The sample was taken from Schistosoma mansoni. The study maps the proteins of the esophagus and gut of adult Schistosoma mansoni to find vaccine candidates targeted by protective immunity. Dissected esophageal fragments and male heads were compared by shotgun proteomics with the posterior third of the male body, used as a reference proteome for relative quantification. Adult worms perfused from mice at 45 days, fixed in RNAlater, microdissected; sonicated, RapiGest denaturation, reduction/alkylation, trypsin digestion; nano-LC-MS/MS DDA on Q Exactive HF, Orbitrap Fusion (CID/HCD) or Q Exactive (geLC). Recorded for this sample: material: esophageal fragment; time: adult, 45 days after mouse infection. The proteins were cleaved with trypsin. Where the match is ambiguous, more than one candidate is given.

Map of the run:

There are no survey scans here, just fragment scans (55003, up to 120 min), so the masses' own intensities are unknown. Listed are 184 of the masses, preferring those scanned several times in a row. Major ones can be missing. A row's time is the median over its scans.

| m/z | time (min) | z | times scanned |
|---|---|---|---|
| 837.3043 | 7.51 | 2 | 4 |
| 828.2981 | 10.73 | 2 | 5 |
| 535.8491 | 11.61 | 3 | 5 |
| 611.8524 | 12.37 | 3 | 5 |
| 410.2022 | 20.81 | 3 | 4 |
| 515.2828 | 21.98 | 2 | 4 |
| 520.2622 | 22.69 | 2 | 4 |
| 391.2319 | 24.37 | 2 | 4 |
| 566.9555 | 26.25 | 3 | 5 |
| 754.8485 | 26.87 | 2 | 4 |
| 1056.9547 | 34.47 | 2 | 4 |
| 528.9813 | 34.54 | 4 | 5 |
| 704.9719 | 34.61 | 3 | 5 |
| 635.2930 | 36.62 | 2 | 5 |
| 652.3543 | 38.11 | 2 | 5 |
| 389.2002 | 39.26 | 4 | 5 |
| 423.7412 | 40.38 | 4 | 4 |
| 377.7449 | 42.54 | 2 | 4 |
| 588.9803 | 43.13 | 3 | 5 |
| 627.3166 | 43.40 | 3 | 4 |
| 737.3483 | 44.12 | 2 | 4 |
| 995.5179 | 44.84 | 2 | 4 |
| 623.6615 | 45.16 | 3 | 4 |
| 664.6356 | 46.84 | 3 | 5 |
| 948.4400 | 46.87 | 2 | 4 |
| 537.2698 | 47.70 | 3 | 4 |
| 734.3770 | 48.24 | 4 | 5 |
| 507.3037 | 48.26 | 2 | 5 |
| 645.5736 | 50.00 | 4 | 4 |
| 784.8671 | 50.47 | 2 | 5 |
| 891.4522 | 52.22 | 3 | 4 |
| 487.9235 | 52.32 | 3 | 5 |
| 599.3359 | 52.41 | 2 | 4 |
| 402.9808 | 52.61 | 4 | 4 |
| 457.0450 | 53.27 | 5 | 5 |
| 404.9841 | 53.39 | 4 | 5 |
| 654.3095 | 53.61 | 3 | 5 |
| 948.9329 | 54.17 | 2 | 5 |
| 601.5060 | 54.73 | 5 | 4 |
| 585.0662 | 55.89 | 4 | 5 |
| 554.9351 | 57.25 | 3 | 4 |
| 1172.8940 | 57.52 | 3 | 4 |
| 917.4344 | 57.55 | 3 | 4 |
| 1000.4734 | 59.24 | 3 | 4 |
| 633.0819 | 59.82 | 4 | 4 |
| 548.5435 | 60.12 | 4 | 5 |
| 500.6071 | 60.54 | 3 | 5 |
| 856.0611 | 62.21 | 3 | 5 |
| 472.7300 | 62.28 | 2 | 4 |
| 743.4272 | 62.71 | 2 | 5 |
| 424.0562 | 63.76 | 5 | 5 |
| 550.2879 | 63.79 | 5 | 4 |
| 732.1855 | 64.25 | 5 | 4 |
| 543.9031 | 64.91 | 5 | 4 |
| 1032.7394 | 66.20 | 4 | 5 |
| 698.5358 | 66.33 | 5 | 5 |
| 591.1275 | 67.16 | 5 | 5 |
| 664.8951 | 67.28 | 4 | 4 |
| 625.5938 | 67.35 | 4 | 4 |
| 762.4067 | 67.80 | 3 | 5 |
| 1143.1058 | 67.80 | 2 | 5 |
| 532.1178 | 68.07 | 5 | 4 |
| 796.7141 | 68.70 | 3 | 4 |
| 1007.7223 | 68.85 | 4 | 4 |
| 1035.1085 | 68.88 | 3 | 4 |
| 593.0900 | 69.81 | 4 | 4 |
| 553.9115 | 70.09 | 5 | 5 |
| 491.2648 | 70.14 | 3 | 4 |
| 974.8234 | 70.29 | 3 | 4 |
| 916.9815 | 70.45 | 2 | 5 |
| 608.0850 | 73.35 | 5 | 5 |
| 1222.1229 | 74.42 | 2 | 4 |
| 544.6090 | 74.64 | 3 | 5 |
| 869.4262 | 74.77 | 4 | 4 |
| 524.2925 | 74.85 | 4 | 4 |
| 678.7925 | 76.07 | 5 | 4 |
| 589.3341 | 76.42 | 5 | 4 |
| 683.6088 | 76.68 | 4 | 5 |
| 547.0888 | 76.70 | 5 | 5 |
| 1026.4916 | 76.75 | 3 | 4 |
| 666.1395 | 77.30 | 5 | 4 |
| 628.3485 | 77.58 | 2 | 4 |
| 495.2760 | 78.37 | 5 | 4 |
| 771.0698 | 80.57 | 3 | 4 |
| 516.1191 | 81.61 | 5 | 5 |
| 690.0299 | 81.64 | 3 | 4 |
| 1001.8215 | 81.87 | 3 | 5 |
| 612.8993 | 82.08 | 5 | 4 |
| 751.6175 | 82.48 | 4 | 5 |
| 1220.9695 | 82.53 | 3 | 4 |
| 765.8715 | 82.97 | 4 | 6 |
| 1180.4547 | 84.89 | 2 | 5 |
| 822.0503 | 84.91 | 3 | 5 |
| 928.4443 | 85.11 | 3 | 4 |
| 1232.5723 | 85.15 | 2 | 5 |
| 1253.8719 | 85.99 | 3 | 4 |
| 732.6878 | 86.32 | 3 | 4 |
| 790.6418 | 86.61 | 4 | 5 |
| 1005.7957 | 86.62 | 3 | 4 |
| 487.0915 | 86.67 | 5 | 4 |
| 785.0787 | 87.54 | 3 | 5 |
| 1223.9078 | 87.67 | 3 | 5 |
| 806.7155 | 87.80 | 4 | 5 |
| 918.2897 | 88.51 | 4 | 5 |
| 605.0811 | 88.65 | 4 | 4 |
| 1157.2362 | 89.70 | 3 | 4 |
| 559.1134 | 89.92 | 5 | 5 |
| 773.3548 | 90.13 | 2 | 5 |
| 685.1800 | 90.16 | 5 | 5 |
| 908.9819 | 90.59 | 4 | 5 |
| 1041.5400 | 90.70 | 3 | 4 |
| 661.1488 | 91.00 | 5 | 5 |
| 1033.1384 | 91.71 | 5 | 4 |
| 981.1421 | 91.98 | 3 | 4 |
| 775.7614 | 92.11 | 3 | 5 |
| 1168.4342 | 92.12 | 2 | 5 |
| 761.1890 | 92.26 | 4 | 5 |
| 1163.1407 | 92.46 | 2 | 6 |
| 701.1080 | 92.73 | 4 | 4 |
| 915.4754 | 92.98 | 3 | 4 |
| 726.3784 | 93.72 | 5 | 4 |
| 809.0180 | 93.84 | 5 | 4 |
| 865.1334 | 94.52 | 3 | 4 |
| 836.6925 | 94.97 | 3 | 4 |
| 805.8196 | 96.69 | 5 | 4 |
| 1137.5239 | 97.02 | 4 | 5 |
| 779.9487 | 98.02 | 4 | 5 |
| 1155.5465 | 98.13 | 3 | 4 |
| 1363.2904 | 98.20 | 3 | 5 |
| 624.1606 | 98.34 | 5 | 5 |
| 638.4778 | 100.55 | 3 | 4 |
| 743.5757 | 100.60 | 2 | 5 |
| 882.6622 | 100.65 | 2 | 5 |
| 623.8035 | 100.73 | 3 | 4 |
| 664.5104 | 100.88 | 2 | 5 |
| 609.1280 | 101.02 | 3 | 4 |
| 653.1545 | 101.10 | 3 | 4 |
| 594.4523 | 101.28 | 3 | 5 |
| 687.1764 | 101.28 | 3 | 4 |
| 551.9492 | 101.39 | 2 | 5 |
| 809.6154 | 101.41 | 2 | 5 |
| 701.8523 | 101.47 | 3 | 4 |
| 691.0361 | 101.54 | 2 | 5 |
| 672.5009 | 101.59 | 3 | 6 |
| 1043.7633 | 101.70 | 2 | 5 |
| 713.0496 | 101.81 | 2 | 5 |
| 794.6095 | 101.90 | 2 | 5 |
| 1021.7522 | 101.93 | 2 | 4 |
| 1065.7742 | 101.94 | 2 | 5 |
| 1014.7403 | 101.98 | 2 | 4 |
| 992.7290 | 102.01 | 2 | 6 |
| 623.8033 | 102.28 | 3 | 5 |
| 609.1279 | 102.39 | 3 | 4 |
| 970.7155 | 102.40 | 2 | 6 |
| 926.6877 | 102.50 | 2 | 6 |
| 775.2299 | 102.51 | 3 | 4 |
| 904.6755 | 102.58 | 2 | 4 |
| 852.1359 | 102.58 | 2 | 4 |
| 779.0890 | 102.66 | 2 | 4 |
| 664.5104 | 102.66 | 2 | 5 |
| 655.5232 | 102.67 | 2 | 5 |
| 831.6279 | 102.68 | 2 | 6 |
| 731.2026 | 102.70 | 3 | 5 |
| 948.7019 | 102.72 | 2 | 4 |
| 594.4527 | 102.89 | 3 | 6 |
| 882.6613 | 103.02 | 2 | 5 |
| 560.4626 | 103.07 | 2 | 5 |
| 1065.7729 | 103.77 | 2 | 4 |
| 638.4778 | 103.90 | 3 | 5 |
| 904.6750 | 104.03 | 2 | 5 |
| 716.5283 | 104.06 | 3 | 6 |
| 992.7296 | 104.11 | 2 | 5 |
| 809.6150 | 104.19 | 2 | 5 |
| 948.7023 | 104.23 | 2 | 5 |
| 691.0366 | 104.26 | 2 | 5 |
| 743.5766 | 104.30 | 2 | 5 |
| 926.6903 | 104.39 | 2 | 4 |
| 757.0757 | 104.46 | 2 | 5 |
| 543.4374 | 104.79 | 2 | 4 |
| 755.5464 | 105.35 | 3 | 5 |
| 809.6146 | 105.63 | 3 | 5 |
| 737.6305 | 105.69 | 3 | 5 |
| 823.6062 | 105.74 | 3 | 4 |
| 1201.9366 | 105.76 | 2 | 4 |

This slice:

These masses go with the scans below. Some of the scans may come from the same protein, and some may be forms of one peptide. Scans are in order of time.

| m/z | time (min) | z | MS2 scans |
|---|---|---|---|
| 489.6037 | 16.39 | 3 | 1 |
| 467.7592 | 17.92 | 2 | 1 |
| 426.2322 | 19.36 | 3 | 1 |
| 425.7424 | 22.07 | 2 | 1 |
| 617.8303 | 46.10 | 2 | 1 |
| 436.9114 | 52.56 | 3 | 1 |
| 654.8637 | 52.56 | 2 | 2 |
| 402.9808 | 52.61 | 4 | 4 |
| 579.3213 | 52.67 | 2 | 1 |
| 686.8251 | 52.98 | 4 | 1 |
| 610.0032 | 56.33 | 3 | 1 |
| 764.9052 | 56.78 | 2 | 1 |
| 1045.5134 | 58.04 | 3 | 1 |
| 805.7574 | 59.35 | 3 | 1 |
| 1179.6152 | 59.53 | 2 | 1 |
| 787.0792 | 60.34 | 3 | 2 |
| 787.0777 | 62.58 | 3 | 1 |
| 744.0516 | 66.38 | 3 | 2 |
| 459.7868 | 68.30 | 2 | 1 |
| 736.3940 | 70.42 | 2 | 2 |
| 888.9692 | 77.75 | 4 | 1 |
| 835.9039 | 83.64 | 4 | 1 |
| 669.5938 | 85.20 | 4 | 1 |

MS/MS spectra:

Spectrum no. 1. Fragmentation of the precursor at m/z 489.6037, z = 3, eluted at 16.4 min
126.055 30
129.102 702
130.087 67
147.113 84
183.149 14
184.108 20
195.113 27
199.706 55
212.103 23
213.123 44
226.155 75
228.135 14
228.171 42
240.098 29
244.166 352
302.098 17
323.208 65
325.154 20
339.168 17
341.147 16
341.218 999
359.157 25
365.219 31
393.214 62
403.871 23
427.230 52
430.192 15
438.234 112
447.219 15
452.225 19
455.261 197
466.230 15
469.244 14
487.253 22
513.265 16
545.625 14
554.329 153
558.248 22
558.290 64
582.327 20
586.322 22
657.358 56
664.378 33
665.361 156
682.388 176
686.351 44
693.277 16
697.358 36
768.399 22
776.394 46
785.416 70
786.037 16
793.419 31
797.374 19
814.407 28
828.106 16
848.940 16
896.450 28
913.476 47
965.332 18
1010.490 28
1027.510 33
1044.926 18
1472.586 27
Peptide call: VKKDDAQQVNPPK - 99%
Annotated peaks: 129.102 -> y1-H2O, 130.087 -> y1-NH3, 147.113 -> y1, 184.108 -> int. NP-CO, 195.113 -> int. PP, 212.103 -> int. NP, 226.155 -> y2-H2O, 228.135 -> y4++, 228.171 -> b2, 244.166 -> y2, 302.098 -> int. DDA, 323.208 -> y3-H2O, 341.218 -> y3, 359.157 -> int. KDD, 393.214 -> b7++, 427.230 -> int. AQQV, 430.192 -> int. KDDA, 438.234 -> y4-NH3, 455.261 -> y4, 487.253 -> int. KKDD, 554.329 -> y5, 586.322 -> b5, 657.358 -> b6, 665.361 -> y6-NH3, 682.388 -> y6, 785.416 -> b7, 793.419 -> y7-NH3, 896.450 -> b8-NH3, 913.476 -> b8

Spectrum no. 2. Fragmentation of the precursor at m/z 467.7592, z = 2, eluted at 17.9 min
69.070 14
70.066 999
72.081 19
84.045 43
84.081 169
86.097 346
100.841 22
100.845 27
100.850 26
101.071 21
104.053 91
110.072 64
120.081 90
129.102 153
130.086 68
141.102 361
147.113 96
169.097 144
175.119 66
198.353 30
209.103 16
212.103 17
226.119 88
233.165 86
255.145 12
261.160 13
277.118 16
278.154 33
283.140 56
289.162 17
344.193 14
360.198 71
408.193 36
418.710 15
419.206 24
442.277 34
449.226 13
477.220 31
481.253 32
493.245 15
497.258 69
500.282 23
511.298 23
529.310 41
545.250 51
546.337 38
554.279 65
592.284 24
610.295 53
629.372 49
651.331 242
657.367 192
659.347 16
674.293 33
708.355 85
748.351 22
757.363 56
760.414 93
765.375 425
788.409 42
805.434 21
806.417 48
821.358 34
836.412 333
Peptide call: SRVVSQMK - 90%
Annotated peaks: 72.081 -> immonium V, 84.045 -> immonium Q-NH3, 84.081 -> immonium K-NH3, 101.071 -> immonium Q, 104.053 -> immonium M, 129.102 -> y1-H2O, 130.086 -> y1-NH3, 147.113 -> y1, 278.154 -> y2, 442.277 -> b4, 493.245 -> y4, 511.298 -> b5-H2O, 529.310 -> b5, 629.372 -> a6, 657.367 -> b6, 760.414 -> a7, 788.409 -> b7
Looks chimeric with: IFEHNM(ox)K, 2+, precursor 467.73. Ions: 261.160 -> b2, 408.193 -> y3, 545.250 -> y4, 674.293 -> y5, 821.358 -> y6

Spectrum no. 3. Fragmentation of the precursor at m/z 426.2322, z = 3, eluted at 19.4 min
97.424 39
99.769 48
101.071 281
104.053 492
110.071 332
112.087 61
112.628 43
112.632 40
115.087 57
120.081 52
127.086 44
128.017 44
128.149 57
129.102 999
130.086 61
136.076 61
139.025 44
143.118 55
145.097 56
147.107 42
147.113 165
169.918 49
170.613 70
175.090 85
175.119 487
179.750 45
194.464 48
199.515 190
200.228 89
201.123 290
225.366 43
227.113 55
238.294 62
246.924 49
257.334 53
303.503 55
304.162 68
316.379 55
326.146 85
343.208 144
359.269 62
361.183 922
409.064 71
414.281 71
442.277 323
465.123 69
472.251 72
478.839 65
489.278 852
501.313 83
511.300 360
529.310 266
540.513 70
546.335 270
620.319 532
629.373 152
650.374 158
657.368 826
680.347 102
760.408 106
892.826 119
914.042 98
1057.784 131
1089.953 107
Against scan 2, this peptide measures about 342.17 Da heavier. Shared peaks include that scan's b4, b5 and b6. Moved by the same mass: that scan's y1 to 489.278 (y4 here), y2 to 620.319 (y5 here).
Peptide call: SRVVSQMKGER - 99%
Annotated peaks: 101.071 -> immonium Q, 104.053 -> immonium M, 112.087 -> immonium R-NH3, 175.119 -> y1, 227.113 -> b2-NH3, 304.162 -> y2, 343.208 -> b3, 361.183 -> y3, 414.281 -> a4, 442.277 -> b4, 472.251 -> y4-NH3, 489.278 -> y4, 501.313 -> a5, 511.300 -> b5-H2O, 529.310 -> b5, 620.319 -> y5, 629.373 -> a6, 657.368 -> b6

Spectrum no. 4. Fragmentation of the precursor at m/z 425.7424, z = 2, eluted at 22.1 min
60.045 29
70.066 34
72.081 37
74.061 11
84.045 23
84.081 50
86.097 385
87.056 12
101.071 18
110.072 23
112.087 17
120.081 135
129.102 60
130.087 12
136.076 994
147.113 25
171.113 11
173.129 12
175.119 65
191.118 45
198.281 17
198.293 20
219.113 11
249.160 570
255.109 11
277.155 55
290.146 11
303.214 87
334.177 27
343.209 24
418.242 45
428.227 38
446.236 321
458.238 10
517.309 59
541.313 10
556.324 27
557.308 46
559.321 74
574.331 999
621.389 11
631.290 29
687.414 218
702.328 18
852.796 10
Peptide call: YLGVDRK - 99%
Annotated peaks: 72.081 -> immonium V, 84.081 -> immonium K-NH3, 86.097 -> immonium L/I, 112.087 -> immonium R-NH3, 129.102 -> y1-H2O, 130.087 -> y1-NH3, 136.076 -> immonium Y, 147.113 -> y1, 171.113 -> int. LG, 249.160 -> a2, 277.155 -> b2, 303.214 -> y2, 334.177 -> b3, 418.242 -> y3, 428.227 -> int. GVDR, 517.309 -> y4, 556.324 -> y5-H2O, 557.308 -> y5-NH3, 574.331 -> y5, 687.414 -> y6

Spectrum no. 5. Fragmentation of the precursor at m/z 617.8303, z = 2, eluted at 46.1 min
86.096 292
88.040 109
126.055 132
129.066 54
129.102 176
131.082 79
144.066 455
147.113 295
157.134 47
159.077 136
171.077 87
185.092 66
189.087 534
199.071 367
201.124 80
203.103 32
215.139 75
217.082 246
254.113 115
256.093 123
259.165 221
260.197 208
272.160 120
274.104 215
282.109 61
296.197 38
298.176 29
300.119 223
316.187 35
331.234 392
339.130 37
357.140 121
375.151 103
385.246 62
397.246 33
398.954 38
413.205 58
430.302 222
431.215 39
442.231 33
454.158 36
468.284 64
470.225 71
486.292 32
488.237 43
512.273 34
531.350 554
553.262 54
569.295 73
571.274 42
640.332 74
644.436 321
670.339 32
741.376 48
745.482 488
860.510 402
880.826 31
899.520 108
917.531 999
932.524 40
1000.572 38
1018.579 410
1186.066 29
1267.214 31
Peptide call: DTTGDTITVALK - 99%
Annotated peaks: 86.096 -> immonium L/I, 88.040 -> a1, 129.102 -> y1-H2O, 131.082 -> int. TG-CO, 147.113 -> y1, 159.077 -> int. TG, 185.092 -> int. TT-H2O, 189.087 -> a2, 199.071 -> b2-H2O, 201.124 -> int. TV, 203.103 -> int. TT, 215.139 -> int. TI, 217.082 -> b2, 256.093 -> int. TGD-H2O, 260.197 -> y2, 272.160 -> int. TVA, 274.104 -> int. TGD, 298.176 -> int. TIT-H2O, 300.119 -> b3-H2O, 316.187 -> int. TIT, 331.234 -> y3, 357.140 -> b4-H2O, 375.151 -> b4, 385.246 -> int. ITVA, 430.302 -> y4, 431.215 -> int. DTIT, 531.350 -> y5, 644.436 -> y6, 745.482 -> y7, 860.510 -> y8, 899.520 -> y9-H2O, 917.531 -> y9, 1000.572 -> y10-H2O, 1018.579 -> y10

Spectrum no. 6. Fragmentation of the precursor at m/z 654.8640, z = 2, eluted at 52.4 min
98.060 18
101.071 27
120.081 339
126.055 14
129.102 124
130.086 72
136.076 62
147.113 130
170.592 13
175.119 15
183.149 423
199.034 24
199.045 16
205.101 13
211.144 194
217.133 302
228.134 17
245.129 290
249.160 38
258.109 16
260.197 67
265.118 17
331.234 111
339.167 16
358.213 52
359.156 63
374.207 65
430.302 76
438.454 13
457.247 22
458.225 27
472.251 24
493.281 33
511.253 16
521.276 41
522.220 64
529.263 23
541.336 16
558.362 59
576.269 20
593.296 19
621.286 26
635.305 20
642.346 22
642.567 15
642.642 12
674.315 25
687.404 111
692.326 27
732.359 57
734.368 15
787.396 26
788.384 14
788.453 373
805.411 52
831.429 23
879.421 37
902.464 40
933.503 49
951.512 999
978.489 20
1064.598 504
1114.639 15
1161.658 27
Peptide call: FPIYTEQVALK - 99%
Annotated peaks: 101.071 -> immonium Q, 120.081 -> immonium F, 129.102 -> y1-H2O, 130.086 -> y1-NH3, 136.076 -> immonium Y, 147.113 -> y1, 183.149 -> int. PI-CO, 211.144 -> int. PI, 217.133 -> a2, 228.134 -> int. QV, 245.129 -> b2, 258.109 -> int. EQ, 260.197 -> y2, 265.118 -> int. YT, 331.234 -> y3, 358.213 -> b3, 359.156 -> int. TEQ, 374.207 -> int. PIY, 430.302 -> y4, 458.225 -> int. TEQV, 493.281 -> a4, 521.276 -> b4, 522.220 -> int. YTEQ, 541.336 -> y5-NH3, 558.362 -> y5, 687.404 -> y6, 732.359 -> int. PIYTEQ, 788.453 -> y7, 879.421 -> b7, 933.503 -> y8-H2O, 951.512 -> y8, 978.489 -> b8, 1064.598 -> y9, 1161.658 -> y10

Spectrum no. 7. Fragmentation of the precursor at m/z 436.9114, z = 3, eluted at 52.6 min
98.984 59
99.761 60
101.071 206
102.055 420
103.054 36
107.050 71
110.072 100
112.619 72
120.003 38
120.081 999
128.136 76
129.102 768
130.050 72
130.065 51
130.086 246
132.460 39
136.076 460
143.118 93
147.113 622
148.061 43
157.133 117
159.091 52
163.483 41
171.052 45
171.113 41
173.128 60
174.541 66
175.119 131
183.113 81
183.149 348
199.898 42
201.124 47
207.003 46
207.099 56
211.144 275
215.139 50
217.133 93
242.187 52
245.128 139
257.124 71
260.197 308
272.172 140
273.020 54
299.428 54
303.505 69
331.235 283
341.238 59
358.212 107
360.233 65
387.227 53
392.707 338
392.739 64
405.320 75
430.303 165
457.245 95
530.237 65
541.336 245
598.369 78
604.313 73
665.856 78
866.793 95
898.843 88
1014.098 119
Same neutral mass as scan 6, at another charge and at about the same time. Recurring here: scan 6's b2, b3, y1, y2, y3 and y4.
Peptide call: FPIYTEQVALK - 99%
Annotated peaks: 101.071 -> immonium Q, 102.055 -> immonium E, 120.081 -> immonium F, 129.102 -> y1-H2O, 130.086 -> y1-NH3, 136.076 -> immonium Y, 143.118 -> int. VA-CO, 147.113 -> y1, 171.113 -> int. VA, 183.149 -> int. PI-CO, 211.144 -> int. PI, 217.133 -> a2, 242.187 -> y2-H2O, 245.128 -> b2, 260.197 -> y2, 331.235 -> y3, 358.212 -> b3, 430.303 -> y4, 541.336 -> y5-NH3, 604.313 -> b5-H2O

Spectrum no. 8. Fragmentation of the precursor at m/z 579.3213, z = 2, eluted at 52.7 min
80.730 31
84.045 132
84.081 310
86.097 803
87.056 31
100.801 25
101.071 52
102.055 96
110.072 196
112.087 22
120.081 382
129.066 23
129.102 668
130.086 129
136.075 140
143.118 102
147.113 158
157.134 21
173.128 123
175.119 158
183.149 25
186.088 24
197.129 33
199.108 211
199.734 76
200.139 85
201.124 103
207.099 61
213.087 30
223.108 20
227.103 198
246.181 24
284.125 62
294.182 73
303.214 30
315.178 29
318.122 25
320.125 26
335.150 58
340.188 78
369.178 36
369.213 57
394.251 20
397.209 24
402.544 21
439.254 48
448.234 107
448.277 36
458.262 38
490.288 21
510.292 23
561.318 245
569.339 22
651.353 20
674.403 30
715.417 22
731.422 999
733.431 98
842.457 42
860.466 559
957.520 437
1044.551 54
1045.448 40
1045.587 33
Peptide call: ISPEGLLIC(cam)R - 99%
Annotated peaks: 84.045 -> immonium E-H2O, 86.097 -> immonium L/I, 102.055 -> immonium E, 112.087 -> immonium R-NH3, 173.128 -> a2, 175.119 -> y1, 199.108 -> int. PE-CO, 201.124 -> b2, 227.103 -> int. PE, 284.125 -> int. PEG, 318.122 -> y2-NH3, 335.150 -> y2, 397.209 -> int. PEGL, 448.234 -> y3, 510.292 -> int. PEGLL, 561.318 -> y4, 674.403 -> y5, 731.422 -> y6, 842.457 -> y7-H2O, 860.466 -> y7, 957.520 -> y8, 1044.551 -> y9

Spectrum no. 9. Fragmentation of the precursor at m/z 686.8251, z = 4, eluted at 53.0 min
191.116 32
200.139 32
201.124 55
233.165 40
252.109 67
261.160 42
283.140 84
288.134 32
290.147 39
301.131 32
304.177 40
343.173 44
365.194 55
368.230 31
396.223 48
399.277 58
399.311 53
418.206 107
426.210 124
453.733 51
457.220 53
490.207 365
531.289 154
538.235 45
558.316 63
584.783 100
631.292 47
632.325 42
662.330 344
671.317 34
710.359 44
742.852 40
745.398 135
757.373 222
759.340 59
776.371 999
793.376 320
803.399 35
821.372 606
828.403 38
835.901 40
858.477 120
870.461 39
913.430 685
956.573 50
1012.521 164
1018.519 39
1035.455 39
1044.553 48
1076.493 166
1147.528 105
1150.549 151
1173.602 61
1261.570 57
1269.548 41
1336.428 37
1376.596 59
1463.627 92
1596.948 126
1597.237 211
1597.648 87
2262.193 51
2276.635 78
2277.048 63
Peptide call: RGEM(ox)PPHIFSISDNAYHNMLQDR - 99%
Annotated peaks: 201.124 -> int. SI, 233.165 -> int. IF-CO, 252.109 -> int. HN, 261.160 -> int. IF, 290.147 -> y2, 301.131 -> int. YH, 343.173 -> b3, 418.206 -> y3, 426.210 -> b4-CH4SO, 457.220 -> y7++, 490.207 -> b4, 531.289 -> y4, 584.783 -> b10++, 631.292 -> y10++, 632.325 -> b11-H2O++, 662.330 -> y5, 757.373 -> b7-CH4SO, 759.340 -> y6-NH3, 776.371 -> y6, 793.376 -> a7, 821.372 -> b7, 870.461 -> b8-CH4SO, 913.430 -> y7, 1076.493 -> y8, 1147.528 -> y9, 1150.549 -> b10-H2O, 1261.570 -> y10, 1376.596 -> y11, 1463.627 -> y12

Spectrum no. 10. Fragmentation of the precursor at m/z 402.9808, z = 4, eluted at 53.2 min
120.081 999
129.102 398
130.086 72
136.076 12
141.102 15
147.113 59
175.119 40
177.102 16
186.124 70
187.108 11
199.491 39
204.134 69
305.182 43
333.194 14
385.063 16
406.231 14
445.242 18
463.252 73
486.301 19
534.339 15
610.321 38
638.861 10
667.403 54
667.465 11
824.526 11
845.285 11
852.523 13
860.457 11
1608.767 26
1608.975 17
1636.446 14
Peptide call: FGKFIRIHFGTTGK - 99%
Annotated peaks: 120.081 -> immonium F, 129.102 -> y1-H2O, 130.086 -> y1-NH3, 147.113 -> y1, 177.102 -> a2, 186.124 -> y2-H2O, 187.108 -> y2-NH3, 204.134 -> y2, 305.182 -> y3, 333.194 -> b3, 406.231 -> y4, 445.242 -> y5-H2O, 463.252 -> y5, 610.321 -> y6, 638.861 -> y11++, 860.457 -> y8

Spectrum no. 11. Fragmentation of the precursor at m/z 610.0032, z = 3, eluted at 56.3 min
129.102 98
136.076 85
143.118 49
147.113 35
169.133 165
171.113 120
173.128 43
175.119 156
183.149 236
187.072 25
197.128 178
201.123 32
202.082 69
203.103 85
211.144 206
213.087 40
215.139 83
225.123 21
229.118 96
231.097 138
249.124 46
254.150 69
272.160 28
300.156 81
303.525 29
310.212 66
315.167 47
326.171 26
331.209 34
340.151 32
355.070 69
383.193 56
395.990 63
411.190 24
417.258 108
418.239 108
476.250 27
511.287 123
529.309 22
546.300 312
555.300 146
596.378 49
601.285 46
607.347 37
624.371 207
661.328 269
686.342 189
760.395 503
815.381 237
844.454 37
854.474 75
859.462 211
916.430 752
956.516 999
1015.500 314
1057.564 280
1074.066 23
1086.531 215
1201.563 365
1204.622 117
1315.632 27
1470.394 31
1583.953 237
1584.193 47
Peptide call: PLVSNLFTPVVDEGGKR - 99%
Annotated peaks: 169.133 -> int. PV-CO, 175.119 -> y1, 183.149 -> a2, 187.072 -> int. EG, 197.128 -> int. PV, 202.082 -> int. SN, 211.144 -> b2, 249.124 -> int. FT, 310.212 -> b3, 315.167 -> int. SNL, 417.258 -> y4, 476.250 -> int. NLFT, 511.287 -> b5, 546.300 -> y5, 596.378 -> a6, 607.347 -> b6-NH3, 624.371 -> b6, 661.328 -> y6, 760.395 -> y7, 854.474 -> b8-H2O, 859.462 -> y8, 956.516 -> y9, 1057.564 -> y10, 1204.622 -> y11

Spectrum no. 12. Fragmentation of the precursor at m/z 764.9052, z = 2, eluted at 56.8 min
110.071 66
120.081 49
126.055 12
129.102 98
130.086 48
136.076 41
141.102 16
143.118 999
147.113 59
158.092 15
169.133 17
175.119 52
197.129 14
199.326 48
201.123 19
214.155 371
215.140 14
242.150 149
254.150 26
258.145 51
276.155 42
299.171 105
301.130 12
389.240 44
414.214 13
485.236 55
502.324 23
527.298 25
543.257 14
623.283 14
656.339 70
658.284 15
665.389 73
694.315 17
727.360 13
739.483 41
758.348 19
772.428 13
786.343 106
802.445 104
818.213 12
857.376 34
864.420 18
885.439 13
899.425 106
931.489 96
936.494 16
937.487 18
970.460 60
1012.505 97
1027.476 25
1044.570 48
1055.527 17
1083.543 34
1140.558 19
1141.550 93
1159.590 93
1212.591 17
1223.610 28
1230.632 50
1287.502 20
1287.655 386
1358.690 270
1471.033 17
Peptide call: (cam)-IAGADIEHYLLEK - 85%
Annotated peaks: 110.071 -> immonium H, 129.102 -> y1-H2O, 130.086 -> y1-NH3, 136.076 -> immonium Y, 143.118 -> a1, 147.113 -> y1, 214.155 -> a2, 242.150 -> b2, 258.145 -> y2-H2O, 276.155 -> y2, 299.171 -> b3, 301.130 -> int. HY, 389.240 -> y3, 414.214 -> int. HYL, 485.236 -> b5, 502.324 -> y4, 527.298 -> int. HYLL, 543.257 -> int. IEHY, 665.389 -> y5, 727.360 -> b7, 802.445 -> y6, 864.420 -> b8, 931.489 -> y7, 1027.476 -> b9, 1044.570 -> y8, 1140.558 -> b10, 1159.590 -> y9, 1230.632 -> y10, 1287.655 -> y11, 1358.690 -> y12

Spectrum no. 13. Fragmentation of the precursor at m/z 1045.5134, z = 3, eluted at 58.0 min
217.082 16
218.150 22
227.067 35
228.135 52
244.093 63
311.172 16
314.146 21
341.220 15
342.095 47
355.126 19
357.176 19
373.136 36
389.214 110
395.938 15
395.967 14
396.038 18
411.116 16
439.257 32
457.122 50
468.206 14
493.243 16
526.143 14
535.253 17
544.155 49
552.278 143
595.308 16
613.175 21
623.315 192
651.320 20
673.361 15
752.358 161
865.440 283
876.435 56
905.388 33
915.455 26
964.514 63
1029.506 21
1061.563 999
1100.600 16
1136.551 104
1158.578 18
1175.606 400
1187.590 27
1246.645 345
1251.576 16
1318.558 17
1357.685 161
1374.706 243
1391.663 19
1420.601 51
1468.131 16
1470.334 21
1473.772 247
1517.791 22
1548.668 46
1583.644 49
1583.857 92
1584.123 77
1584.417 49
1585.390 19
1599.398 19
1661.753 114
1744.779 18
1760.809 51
Peptide call: EDDDSSKKGTLEDQIVQANPVLEAYGNAK - 99%
Annotated peaks: 217.082 -> a2, 218.150 -> y2, 227.067 -> b2-H2O, 228.135 -> int. VQ, 244.093 -> int. DQ, 311.172 -> int. NPV, 314.146 -> int. QAN, 341.220 -> int. QIV, 342.095 -> b3-H2O, 355.126 -> int. EDQ-H2O, 357.176 -> int. DQI, 373.136 -> int. EDQ, 389.214 -> y4, 439.257 -> int. PVLE, 457.122 -> b4-H2O, 535.253 -> y5-NH3, 544.155 -> b5-H2O, 552.278 -> y5, 623.315 -> y6, 673.361 -> int. PVLEAY, 752.358 -> y7, 865.440 -> y8, 905.388 -> b8, 964.514 -> y9, 1061.563 -> y10, 1158.578 -> y11-NH3, 1175.606 -> y11, 1246.645 -> y12, 1357.685 -> y13-NH3, 1374.706 -> y13, 1420.601 -> b13, 1473.772 -> y14, 1548.668 -> b14, 1661.753 -> b15, 1760.809 -> b16

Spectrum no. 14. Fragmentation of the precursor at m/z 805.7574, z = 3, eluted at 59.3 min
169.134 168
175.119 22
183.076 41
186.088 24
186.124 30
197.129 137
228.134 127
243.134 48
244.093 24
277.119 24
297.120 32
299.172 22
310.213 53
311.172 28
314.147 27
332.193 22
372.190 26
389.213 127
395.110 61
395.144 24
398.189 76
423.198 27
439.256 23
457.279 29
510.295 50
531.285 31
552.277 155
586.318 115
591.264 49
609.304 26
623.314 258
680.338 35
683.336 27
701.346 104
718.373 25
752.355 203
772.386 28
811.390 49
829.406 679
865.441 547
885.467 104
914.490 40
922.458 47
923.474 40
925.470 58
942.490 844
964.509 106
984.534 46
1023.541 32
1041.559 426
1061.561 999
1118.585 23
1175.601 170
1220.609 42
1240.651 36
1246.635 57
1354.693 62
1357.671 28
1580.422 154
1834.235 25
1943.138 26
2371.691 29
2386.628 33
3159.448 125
Relative to scan 13, the neutral mass is about 719.27 Da lighter. Shared peaks include that scan's y5, y6, y7, y8, y9, y10, y11 and y12. Moved by the same mass: that scan's b8 to 186.124 (b1 here), b13 to 701.346 (b6 here), b14 to 829.406 (b7 here), b15 to 942.490 (b8 here), b16 to 1041.559 (b9 here).
Peptide call: (cam)-KGTLEDQIVQANPVLEAYGNAK - 70%
Annotated peaks: 169.134 -> int. PV-CO, 186.088 -> int. AN, 186.124 -> b1, 197.129 -> int. PV, 228.134 -> int. VQ, 243.134 -> int. LE, 244.093 -> int. DQ, 299.172 -> int. VQA, 310.213 -> int. PVL, 311.172 -> int. NPV, 314.147 -> int. QAN, 332.193 -> y3, 372.190 -> y4-NH3, 389.213 -> y4, 439.256 -> int. PVLE, 457.279 -> b4, 510.295 -> int. PVLEA, 531.285 -> y10++, 552.277 -> y5, 586.318 -> b5, 623.314 -> y6, 683.336 -> b6-H2O, 701.346 -> b6, 752.355 -> y7, 811.390 -> b7-H2O, 829.406 -> b7, 865.441 -> y8, 914.490 -> a8, 925.470 -> b8-NH3, 942.490 -> b8, 964.509 -> y9, 1023.541 -> b9-H2O, 1041.559 -> b9, 1061.561 -> y10, 1175.601 -> y11, 1240.651 -> b11, 1246.635 -> y12, 1354.693 -> b12, 1357.671 -> y13-NH3

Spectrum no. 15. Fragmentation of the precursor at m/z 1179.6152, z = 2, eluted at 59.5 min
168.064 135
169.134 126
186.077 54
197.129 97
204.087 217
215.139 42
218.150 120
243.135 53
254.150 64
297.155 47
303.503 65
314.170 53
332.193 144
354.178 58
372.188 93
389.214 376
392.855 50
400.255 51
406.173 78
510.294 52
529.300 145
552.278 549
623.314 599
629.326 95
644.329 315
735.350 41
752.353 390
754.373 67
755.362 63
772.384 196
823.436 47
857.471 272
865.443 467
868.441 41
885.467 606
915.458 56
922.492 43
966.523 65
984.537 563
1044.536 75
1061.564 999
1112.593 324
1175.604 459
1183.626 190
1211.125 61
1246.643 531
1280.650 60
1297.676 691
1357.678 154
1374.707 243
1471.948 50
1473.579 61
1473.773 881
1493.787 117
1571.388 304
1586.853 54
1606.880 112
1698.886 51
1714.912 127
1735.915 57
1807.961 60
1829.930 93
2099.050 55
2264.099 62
Compared with scan 13, the neutral mass is about 776.30 Da lighter. Shared peaks include scan 13's y6, y7, y8, y10, y11, y12, y13 and y14. Shifted by that mass: that scan's b15 to 885.467 (b8 here).
Peptide call: KGTLEDQIVQANPVLEAYGNAK - 99%
Annotated peaks: 169.134 -> int. PV-CO, 197.129 -> int. PV, 215.139 -> int. TL, 218.150 -> y2, 243.135 -> int. LE, 314.170 -> int. LEA, 332.193 -> y3, 372.188 -> y4-NH3, 389.214 -> y4, 400.255 -> b4, 406.173 -> int. AYGN, 510.294 -> int. PVLEA, 529.300 -> b5, 552.278 -> y5, 623.314 -> y6, 644.329 -> b6, 752.353 -> y7, 754.373 -> b7-H2O, 755.362 -> b7-NH3, 772.384 -> b7, 857.471 -> a8, 865.443 -> y8, 868.441 -> b8-NH3, 885.467 -> b8, 966.523 -> b9-H2O, 984.537 -> b9, 1044.536 -> y10-NH3, 1061.564 -> y10, 1112.593 -> b10, 1175.604 -> y11, 1183.626 -> b11, 1246.643 -> y12, 1280.650 -> b12-NH3, 1297.676 -> b12, 1357.678 -> y13-NH3, 1374.707 -> y13, 1473.773 -> y14, 1493.787 -> b14, 1586.853 -> y15, 1606.880 -> b15, 1714.912 -> y16, 1735.915 -> b16, 1829.930 -> y17

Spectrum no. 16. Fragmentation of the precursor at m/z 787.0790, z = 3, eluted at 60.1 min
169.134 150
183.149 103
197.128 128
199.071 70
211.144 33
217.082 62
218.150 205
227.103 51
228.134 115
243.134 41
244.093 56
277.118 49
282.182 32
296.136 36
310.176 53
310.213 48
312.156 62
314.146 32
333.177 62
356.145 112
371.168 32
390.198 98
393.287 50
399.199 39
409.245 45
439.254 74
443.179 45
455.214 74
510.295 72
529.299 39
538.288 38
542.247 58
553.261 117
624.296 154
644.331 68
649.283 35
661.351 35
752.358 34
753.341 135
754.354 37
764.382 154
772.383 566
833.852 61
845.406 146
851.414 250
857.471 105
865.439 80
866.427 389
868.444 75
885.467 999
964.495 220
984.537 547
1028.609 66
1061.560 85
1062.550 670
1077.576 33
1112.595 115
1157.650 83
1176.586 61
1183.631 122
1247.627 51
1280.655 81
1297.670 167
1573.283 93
Compared with scan 15, the neutral mass is about 1.00 Da heavier. The peaks in common include scan 15's b6, b7, b8, b9, b10, b11, b12 and y2. Shifted by that mass: that scan's y7 to 753.341, y8 to 866.427, y10 to 1062.550, y11 to 1176.586, y12 to 1247.627.
Peptide call: KGTLEDQIVQANPVLEAYGN(deam)AK - 99%
Annotated peaks: 169.134 -> int. PV-CO, 197.128 -> int. PV, 218.150 -> y2, 228.134 -> int. VQ, 243.134 -> int. LE, 244.093 -> int. DQ, 310.213 -> int. PVL, 314.146 -> int. QAN, 333.177 -> y3, 390.198 -> y4, 439.254 -> int. PVLE, 510.295 -> int. PVLEA, 529.299 -> b5, 553.261 -> y5, 624.296 -> y6, 644.331 -> b6, 753.341 -> y7, 772.383 -> b7, 857.471 -> a8, 866.427 -> y8, 868.444 -> b8-NH3, 885.467 -> b8, 984.537 -> b9, 1062.550 -> y10, 1112.595 -> b10, 1176.586 -> y11, 1183.631 -> b11, 1247.627 -> y12, 1280.655 -> b12-NH3, 1297.670 -> b12

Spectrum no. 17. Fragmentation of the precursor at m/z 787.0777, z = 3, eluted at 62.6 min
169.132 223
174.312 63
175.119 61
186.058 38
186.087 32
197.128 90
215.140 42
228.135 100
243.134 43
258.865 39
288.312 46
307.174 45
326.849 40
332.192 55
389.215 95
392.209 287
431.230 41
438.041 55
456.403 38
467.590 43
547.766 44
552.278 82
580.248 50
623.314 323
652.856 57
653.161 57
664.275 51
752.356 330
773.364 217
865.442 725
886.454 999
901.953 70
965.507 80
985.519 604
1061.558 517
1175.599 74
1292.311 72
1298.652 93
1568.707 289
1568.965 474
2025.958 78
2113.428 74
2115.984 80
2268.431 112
Against scan 15, the neutral mass is about 1.00 Da heavier. The peaks in common include that scan's y3, y4, y5, y6, y7, y8, y10 and y11. Moved by the same mass: that scan's b7 to 773.364, b8 to 886.454, b9 to 985.519, b12 to 1298.652.
Peptide call: KGTLEDQ(deam)IVQANPVLEAYGNAK - 90%
Annotated peaks: 169.132 -> int. PV-CO, 186.087 -> int. AN, 197.128 -> int. PV, 215.140 -> int. TL, 228.135 -> int. VQ, 243.134 -> int. LE, 332.192 -> y3, 389.215 -> y4, 552.278 -> y5, 623.314 -> y6, 752.356 -> y7, 773.364 -> b7, 865.442 -> y8, 886.454 -> b8, 985.519 -> b9, 1061.558 -> y10, 1175.599 -> y11, 1298.652 -> b12

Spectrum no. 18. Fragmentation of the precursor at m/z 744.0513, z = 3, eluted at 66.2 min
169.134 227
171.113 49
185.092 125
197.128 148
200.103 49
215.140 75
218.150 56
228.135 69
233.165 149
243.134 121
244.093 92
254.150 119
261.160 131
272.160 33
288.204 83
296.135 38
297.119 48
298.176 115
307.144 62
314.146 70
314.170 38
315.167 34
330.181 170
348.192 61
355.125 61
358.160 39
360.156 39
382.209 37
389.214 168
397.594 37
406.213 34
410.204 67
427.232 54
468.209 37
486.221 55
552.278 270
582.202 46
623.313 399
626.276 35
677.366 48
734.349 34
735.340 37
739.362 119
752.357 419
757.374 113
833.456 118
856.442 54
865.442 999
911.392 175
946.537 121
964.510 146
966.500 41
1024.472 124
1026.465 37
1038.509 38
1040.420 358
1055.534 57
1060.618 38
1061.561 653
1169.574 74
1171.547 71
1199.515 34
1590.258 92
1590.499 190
Relative to scan 15, the neutral mass is about 128.08 Da lighter. The peaks in common include scan 15's y2, y4, y5, y6, y7, y8 and y10. Moved by the same mass: scan 15's b8 to 757.374 (b7 here), b9 to 856.442 (b8 here), b11 to 1055.534 (b10 here), b12 to 1169.574 (b11 here).
Peptide call: GTLEDQIVQANPVLEAYGNAK - 99%
Annotated peaks: 169.134 -> int. PV-CO, 197.128 -> int. PV, 200.103 -> int. QA, 215.140 -> int. TL, 218.150 -> y2, 228.135 -> int. VQ, 243.134 -> int. LE, 244.093 -> int. DQ, 254.150 -> b3-H2O, 272.160 -> b3, 314.146 -> int. QAN, 314.170 -> int. LEA, 315.167 -> y3-NH3, 358.160 -> int. LED, 382.209 -> int. ANPV, 389.214 -> y4, 486.221 -> int. LEDQ, 552.278 -> y5, 623.313 -> y6, 626.276 -> b6-H2O, 734.349 -> y7-H2O, 739.362 -> b7-H2O, 752.357 -> y7, 757.374 -> b7, 856.442 -> b8, 865.442 -> y8, 964.510 -> y9, 1038.509 -> b10-NH3, 1055.534 -> b10, 1061.561 -> y10, 1169.574 -> b11

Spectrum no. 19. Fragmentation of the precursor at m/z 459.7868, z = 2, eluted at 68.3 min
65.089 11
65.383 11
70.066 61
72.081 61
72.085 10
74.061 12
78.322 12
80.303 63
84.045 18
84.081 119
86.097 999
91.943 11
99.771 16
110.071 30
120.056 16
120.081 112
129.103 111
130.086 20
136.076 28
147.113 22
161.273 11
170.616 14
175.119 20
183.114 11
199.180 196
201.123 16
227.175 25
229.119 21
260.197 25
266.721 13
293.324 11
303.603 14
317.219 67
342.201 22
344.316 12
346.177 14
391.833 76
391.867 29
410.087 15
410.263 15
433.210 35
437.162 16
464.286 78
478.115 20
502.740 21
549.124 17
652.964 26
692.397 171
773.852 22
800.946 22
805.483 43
Peptide call: LLDLFGLK - 99%
Annotated peaks: 84.081 -> immonium K-NH3, 86.097 -> immonium L/I, 120.081 -> immonium F, 129.103 -> y1-H2O, 130.086 -> y1-NH3, 147.113 -> y1, 199.180 -> a2, 201.123 -> int. LD-CO, 227.175 -> b2, 229.119 -> int. LD, 260.197 -> y2, 317.219 -> y3, 342.201 -> b3, 433.210 -> int. DLFG, 464.286 -> y4, 692.397 -> y6, 805.483 -> y7

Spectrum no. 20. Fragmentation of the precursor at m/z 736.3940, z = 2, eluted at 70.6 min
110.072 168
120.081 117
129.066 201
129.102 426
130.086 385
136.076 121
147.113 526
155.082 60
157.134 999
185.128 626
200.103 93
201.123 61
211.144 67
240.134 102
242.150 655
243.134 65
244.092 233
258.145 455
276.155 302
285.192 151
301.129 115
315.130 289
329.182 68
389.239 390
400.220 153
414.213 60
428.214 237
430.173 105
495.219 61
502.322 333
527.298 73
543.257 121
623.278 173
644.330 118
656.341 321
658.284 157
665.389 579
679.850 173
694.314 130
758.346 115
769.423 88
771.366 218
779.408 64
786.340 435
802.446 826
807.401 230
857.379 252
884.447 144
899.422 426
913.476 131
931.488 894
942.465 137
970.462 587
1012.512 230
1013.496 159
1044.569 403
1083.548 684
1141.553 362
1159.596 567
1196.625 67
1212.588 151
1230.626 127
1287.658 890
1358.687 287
Relative to scan 12, this peptide measures about 57.02 Da lighter. The peaks in common include scan 12's y5, y6, y7, y8, y9, y10, y11 and y12. Shifted by that mass: scan 12's b2 to 185.128, b3 to 242.150, b5 to 428.214, b8 to 807.401, b9 to 970.462.
Peptide call: IAGADIEHYLLEK - 99%
Annotated peaks: 110.072 -> immonium H, 129.066 -> int. AG, 129.102 -> y1-H2O, 130.086 -> y1-NH3, 136.076 -> immonium Y, 147.113 -> y1, 157.134 -> a2, 185.128 -> b2, 200.103 -> int. AGA, 242.150 -> b3, 243.134 -> int. IE, 244.092 -> int. GAD, 258.145 -> y2-H2O, 276.155 -> y2, 301.129 -> int. HY, 315.130 -> int. AGAD, 389.239 -> y3, 400.220 -> a5, 414.213 -> int. HYL, 428.214 -> b5, 430.173 -> int. EHY, 495.219 -> int. DIEH, 502.322 -> y4, 527.298 -> int. HYLL, 543.257 -> int. IEHY, 644.330 -> y11++, 665.389 -> y5, 679.850 -> y12++, 779.408 -> a8, 802.446 -> y6, 807.401 -> b8, 913.476 -> y7-H2O, 931.488 -> y7, 942.465 -> a9, 970.462 -> b9, 1044.569 -> y8, 1083.548 -> b10, 1159.596 -> y9, 1196.625 -> b11, 1230.626 -> y10, 1287.658 -> y11, 1358.687 -> y12

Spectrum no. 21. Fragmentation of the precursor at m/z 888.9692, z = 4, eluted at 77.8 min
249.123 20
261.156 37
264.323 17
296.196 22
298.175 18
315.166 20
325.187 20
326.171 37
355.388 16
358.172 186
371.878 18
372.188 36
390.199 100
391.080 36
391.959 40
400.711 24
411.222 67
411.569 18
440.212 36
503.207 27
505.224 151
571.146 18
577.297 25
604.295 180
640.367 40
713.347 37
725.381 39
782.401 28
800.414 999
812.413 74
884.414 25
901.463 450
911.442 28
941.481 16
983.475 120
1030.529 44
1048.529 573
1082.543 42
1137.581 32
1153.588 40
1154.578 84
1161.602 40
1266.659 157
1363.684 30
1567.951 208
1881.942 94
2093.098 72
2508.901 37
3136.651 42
Peptide call: NKDPLNDSVVALLGDSKDPLVSNLFTPVVDEGGK - 90%
Annotated peaks: 249.123 -> int. FT, 261.156 -> y3, 296.196 -> int. PVV, 298.175 -> int. TPV, 315.166 -> int. SNL, 325.187 -> int. PLN, 326.171 -> int. DPL, 358.172 -> b3, 372.188 -> y4-H2O, 390.199 -> y4, 400.711 -> y8++, 411.222 -> int. PVVD, 440.212 -> int. DPLN, 505.224 -> y5, 577.297 -> b11++, 604.295 -> y6, 725.381 -> y21+++, 782.401 -> y8-H2O, 800.414 -> y8, 884.414 -> b8, 901.463 -> y9, 941.481 -> b18++, 983.475 -> b9, 1030.529 -> y10-H2O, 1048.529 -> y10, 1082.543 -> b10, 1153.588 -> b11, 1161.602 -> y11, 1266.659 -> b12, 1881.942 -> b18

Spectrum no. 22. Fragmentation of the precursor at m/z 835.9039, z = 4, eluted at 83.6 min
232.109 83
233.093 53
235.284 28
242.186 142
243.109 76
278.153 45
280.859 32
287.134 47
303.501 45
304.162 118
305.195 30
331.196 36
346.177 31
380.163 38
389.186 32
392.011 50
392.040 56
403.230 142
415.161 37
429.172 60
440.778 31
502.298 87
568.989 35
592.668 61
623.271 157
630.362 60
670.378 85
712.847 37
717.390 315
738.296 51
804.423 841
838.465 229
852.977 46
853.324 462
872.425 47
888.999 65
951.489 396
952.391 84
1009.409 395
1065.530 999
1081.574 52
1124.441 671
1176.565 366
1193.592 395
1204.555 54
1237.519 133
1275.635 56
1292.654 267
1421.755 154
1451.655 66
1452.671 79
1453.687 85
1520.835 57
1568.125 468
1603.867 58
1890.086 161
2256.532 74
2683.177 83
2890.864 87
Peptide call: LLVQTDPALYSFINQGELTIDGVDDSEEMK - 90%
Annotated peaks: 278.153 -> y2, 389.186 -> y3-H2O, 429.172 -> int. NQGE, 623.271 -> y5, 670.378 -> b6, 738.296 -> y6, 838.465 -> b8, 853.324 -> y7, 952.391 -> y8, 1009.409 -> y9, 1124.441 -> y10, 1237.519 -> y11, 1451.655 -> y13

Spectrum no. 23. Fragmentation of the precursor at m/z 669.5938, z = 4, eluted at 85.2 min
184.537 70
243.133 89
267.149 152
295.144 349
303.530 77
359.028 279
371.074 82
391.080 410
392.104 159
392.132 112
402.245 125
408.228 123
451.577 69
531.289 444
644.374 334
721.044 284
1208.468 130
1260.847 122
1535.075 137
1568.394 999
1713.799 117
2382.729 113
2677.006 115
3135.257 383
Peptide call: FFLIEDMANLTHLNDASVLENLR - 60%
Annotated peaks: 267.149 -> a2, 295.144 -> b2, 402.245 -> y3, 408.228 -> b3, 531.289 -> y4, 644.374 -> y5

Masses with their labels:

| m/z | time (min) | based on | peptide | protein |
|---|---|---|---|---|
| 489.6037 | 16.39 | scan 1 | VKKDDAQQVNPPK | Paramyosin (A0A3Q0KIP4) |
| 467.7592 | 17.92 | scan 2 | SRVVSQMK | Paramyosin (A0A3Q0KIP4) |
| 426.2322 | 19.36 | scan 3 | SRVVSQMKGER | Paramyosin (A0A3Q0KIP4) |
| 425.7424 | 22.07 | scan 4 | YLGVDRK | Paramyosin (A0A3Q0KIP4) |
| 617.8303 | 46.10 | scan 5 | DTTGDTITVALK | Paramyosin (A0A3Q0KIP4) |
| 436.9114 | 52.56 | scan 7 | FPIYTEQVALK | Paramyosin (A0A3Q0KIP4) |
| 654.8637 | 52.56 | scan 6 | FPIYTEQVALK | Paramyosin (A0A3Q0KIP4) |
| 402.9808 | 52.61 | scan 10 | FGKFIRIHFGTTGK | Paramyosin (A0A3Q0KIP4) |
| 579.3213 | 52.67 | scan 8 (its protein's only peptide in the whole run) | ISPEGLLIC(cam)R | Putative zinc finger protein (G4VMH7) (rests on one peptide) |
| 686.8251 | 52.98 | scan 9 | RGEM(ox)PPHIFSISDNAYHNMLQDR | Paramyosin (A0A3Q0KIP4) |
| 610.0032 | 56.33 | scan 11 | PLVSNLFTPVVDEGGKR | a variant or close relative of Paramyosin (A0A3Q0KIP4) |
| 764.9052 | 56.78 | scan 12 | (cam)-IAGADIEHYLLEK | Paramyosin (A0A3Q0KIP4) |
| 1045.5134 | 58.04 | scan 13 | EDDDSSKKGTLEDQIVQANPVLEAYGNAK | Paramyosin (A0A3Q0KIP4) |
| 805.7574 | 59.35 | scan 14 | (cam)-KGTLEDQIVQANPVLEAYGNAK (uncertain) | Paramyosin (A0A3Q0KIP4), if the peptide is right |
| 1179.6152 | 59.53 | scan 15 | KGTLEDQIVQANPVLEAYGNAK | Paramyosin (A0A3Q0KIP4) |
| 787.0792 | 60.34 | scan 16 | KGTLEDQIVQANPVLEAYGN(deam)AK | Paramyosin (A0A3Q0KIP4) |
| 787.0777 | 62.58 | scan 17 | KGTLEDQ(deam)IVQANPVLEAYGNAK | Paramyosin (A0A3Q0KIP4) |
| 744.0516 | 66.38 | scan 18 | GTLEDQIVQANPVLEAYGNAK | Paramyosin (A0A3Q0KIP4) |
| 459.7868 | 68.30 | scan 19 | LLDLFGLK | Serine hydroxymethyltransferase (G4V7S8) |
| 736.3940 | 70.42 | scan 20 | IAGADIEHYLLEK | Paramyosin (A0A3Q0KIP4) |
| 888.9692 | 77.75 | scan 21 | NKDPLNDSVVALLGDSKDPLVSNLFTPVVDEGGK | a variant or close relative of Paramyosin (A0A3Q0KIP4) |
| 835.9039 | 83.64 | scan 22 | LLVQTDPALYSFINQGELTIDGVDDSEEMK | Paramyosin (A0A3Q0KIP4) |
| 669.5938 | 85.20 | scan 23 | FFLIEDMANLTHLNDASVLENLR (uncertain) | Paramyosin (A0A3Q0KIP4), if the peptide is right |

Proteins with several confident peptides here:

- Scans 1, 2, 3, 4, 5, 6, 7, 9, 10, 11, 12, 13, 15, 16, 17, 18, 20, 21 and 22: 15 peptides of Paramyosin (A0A3Q0KIP4) or of its close relatives. Scans 14 and 23 may belong here too.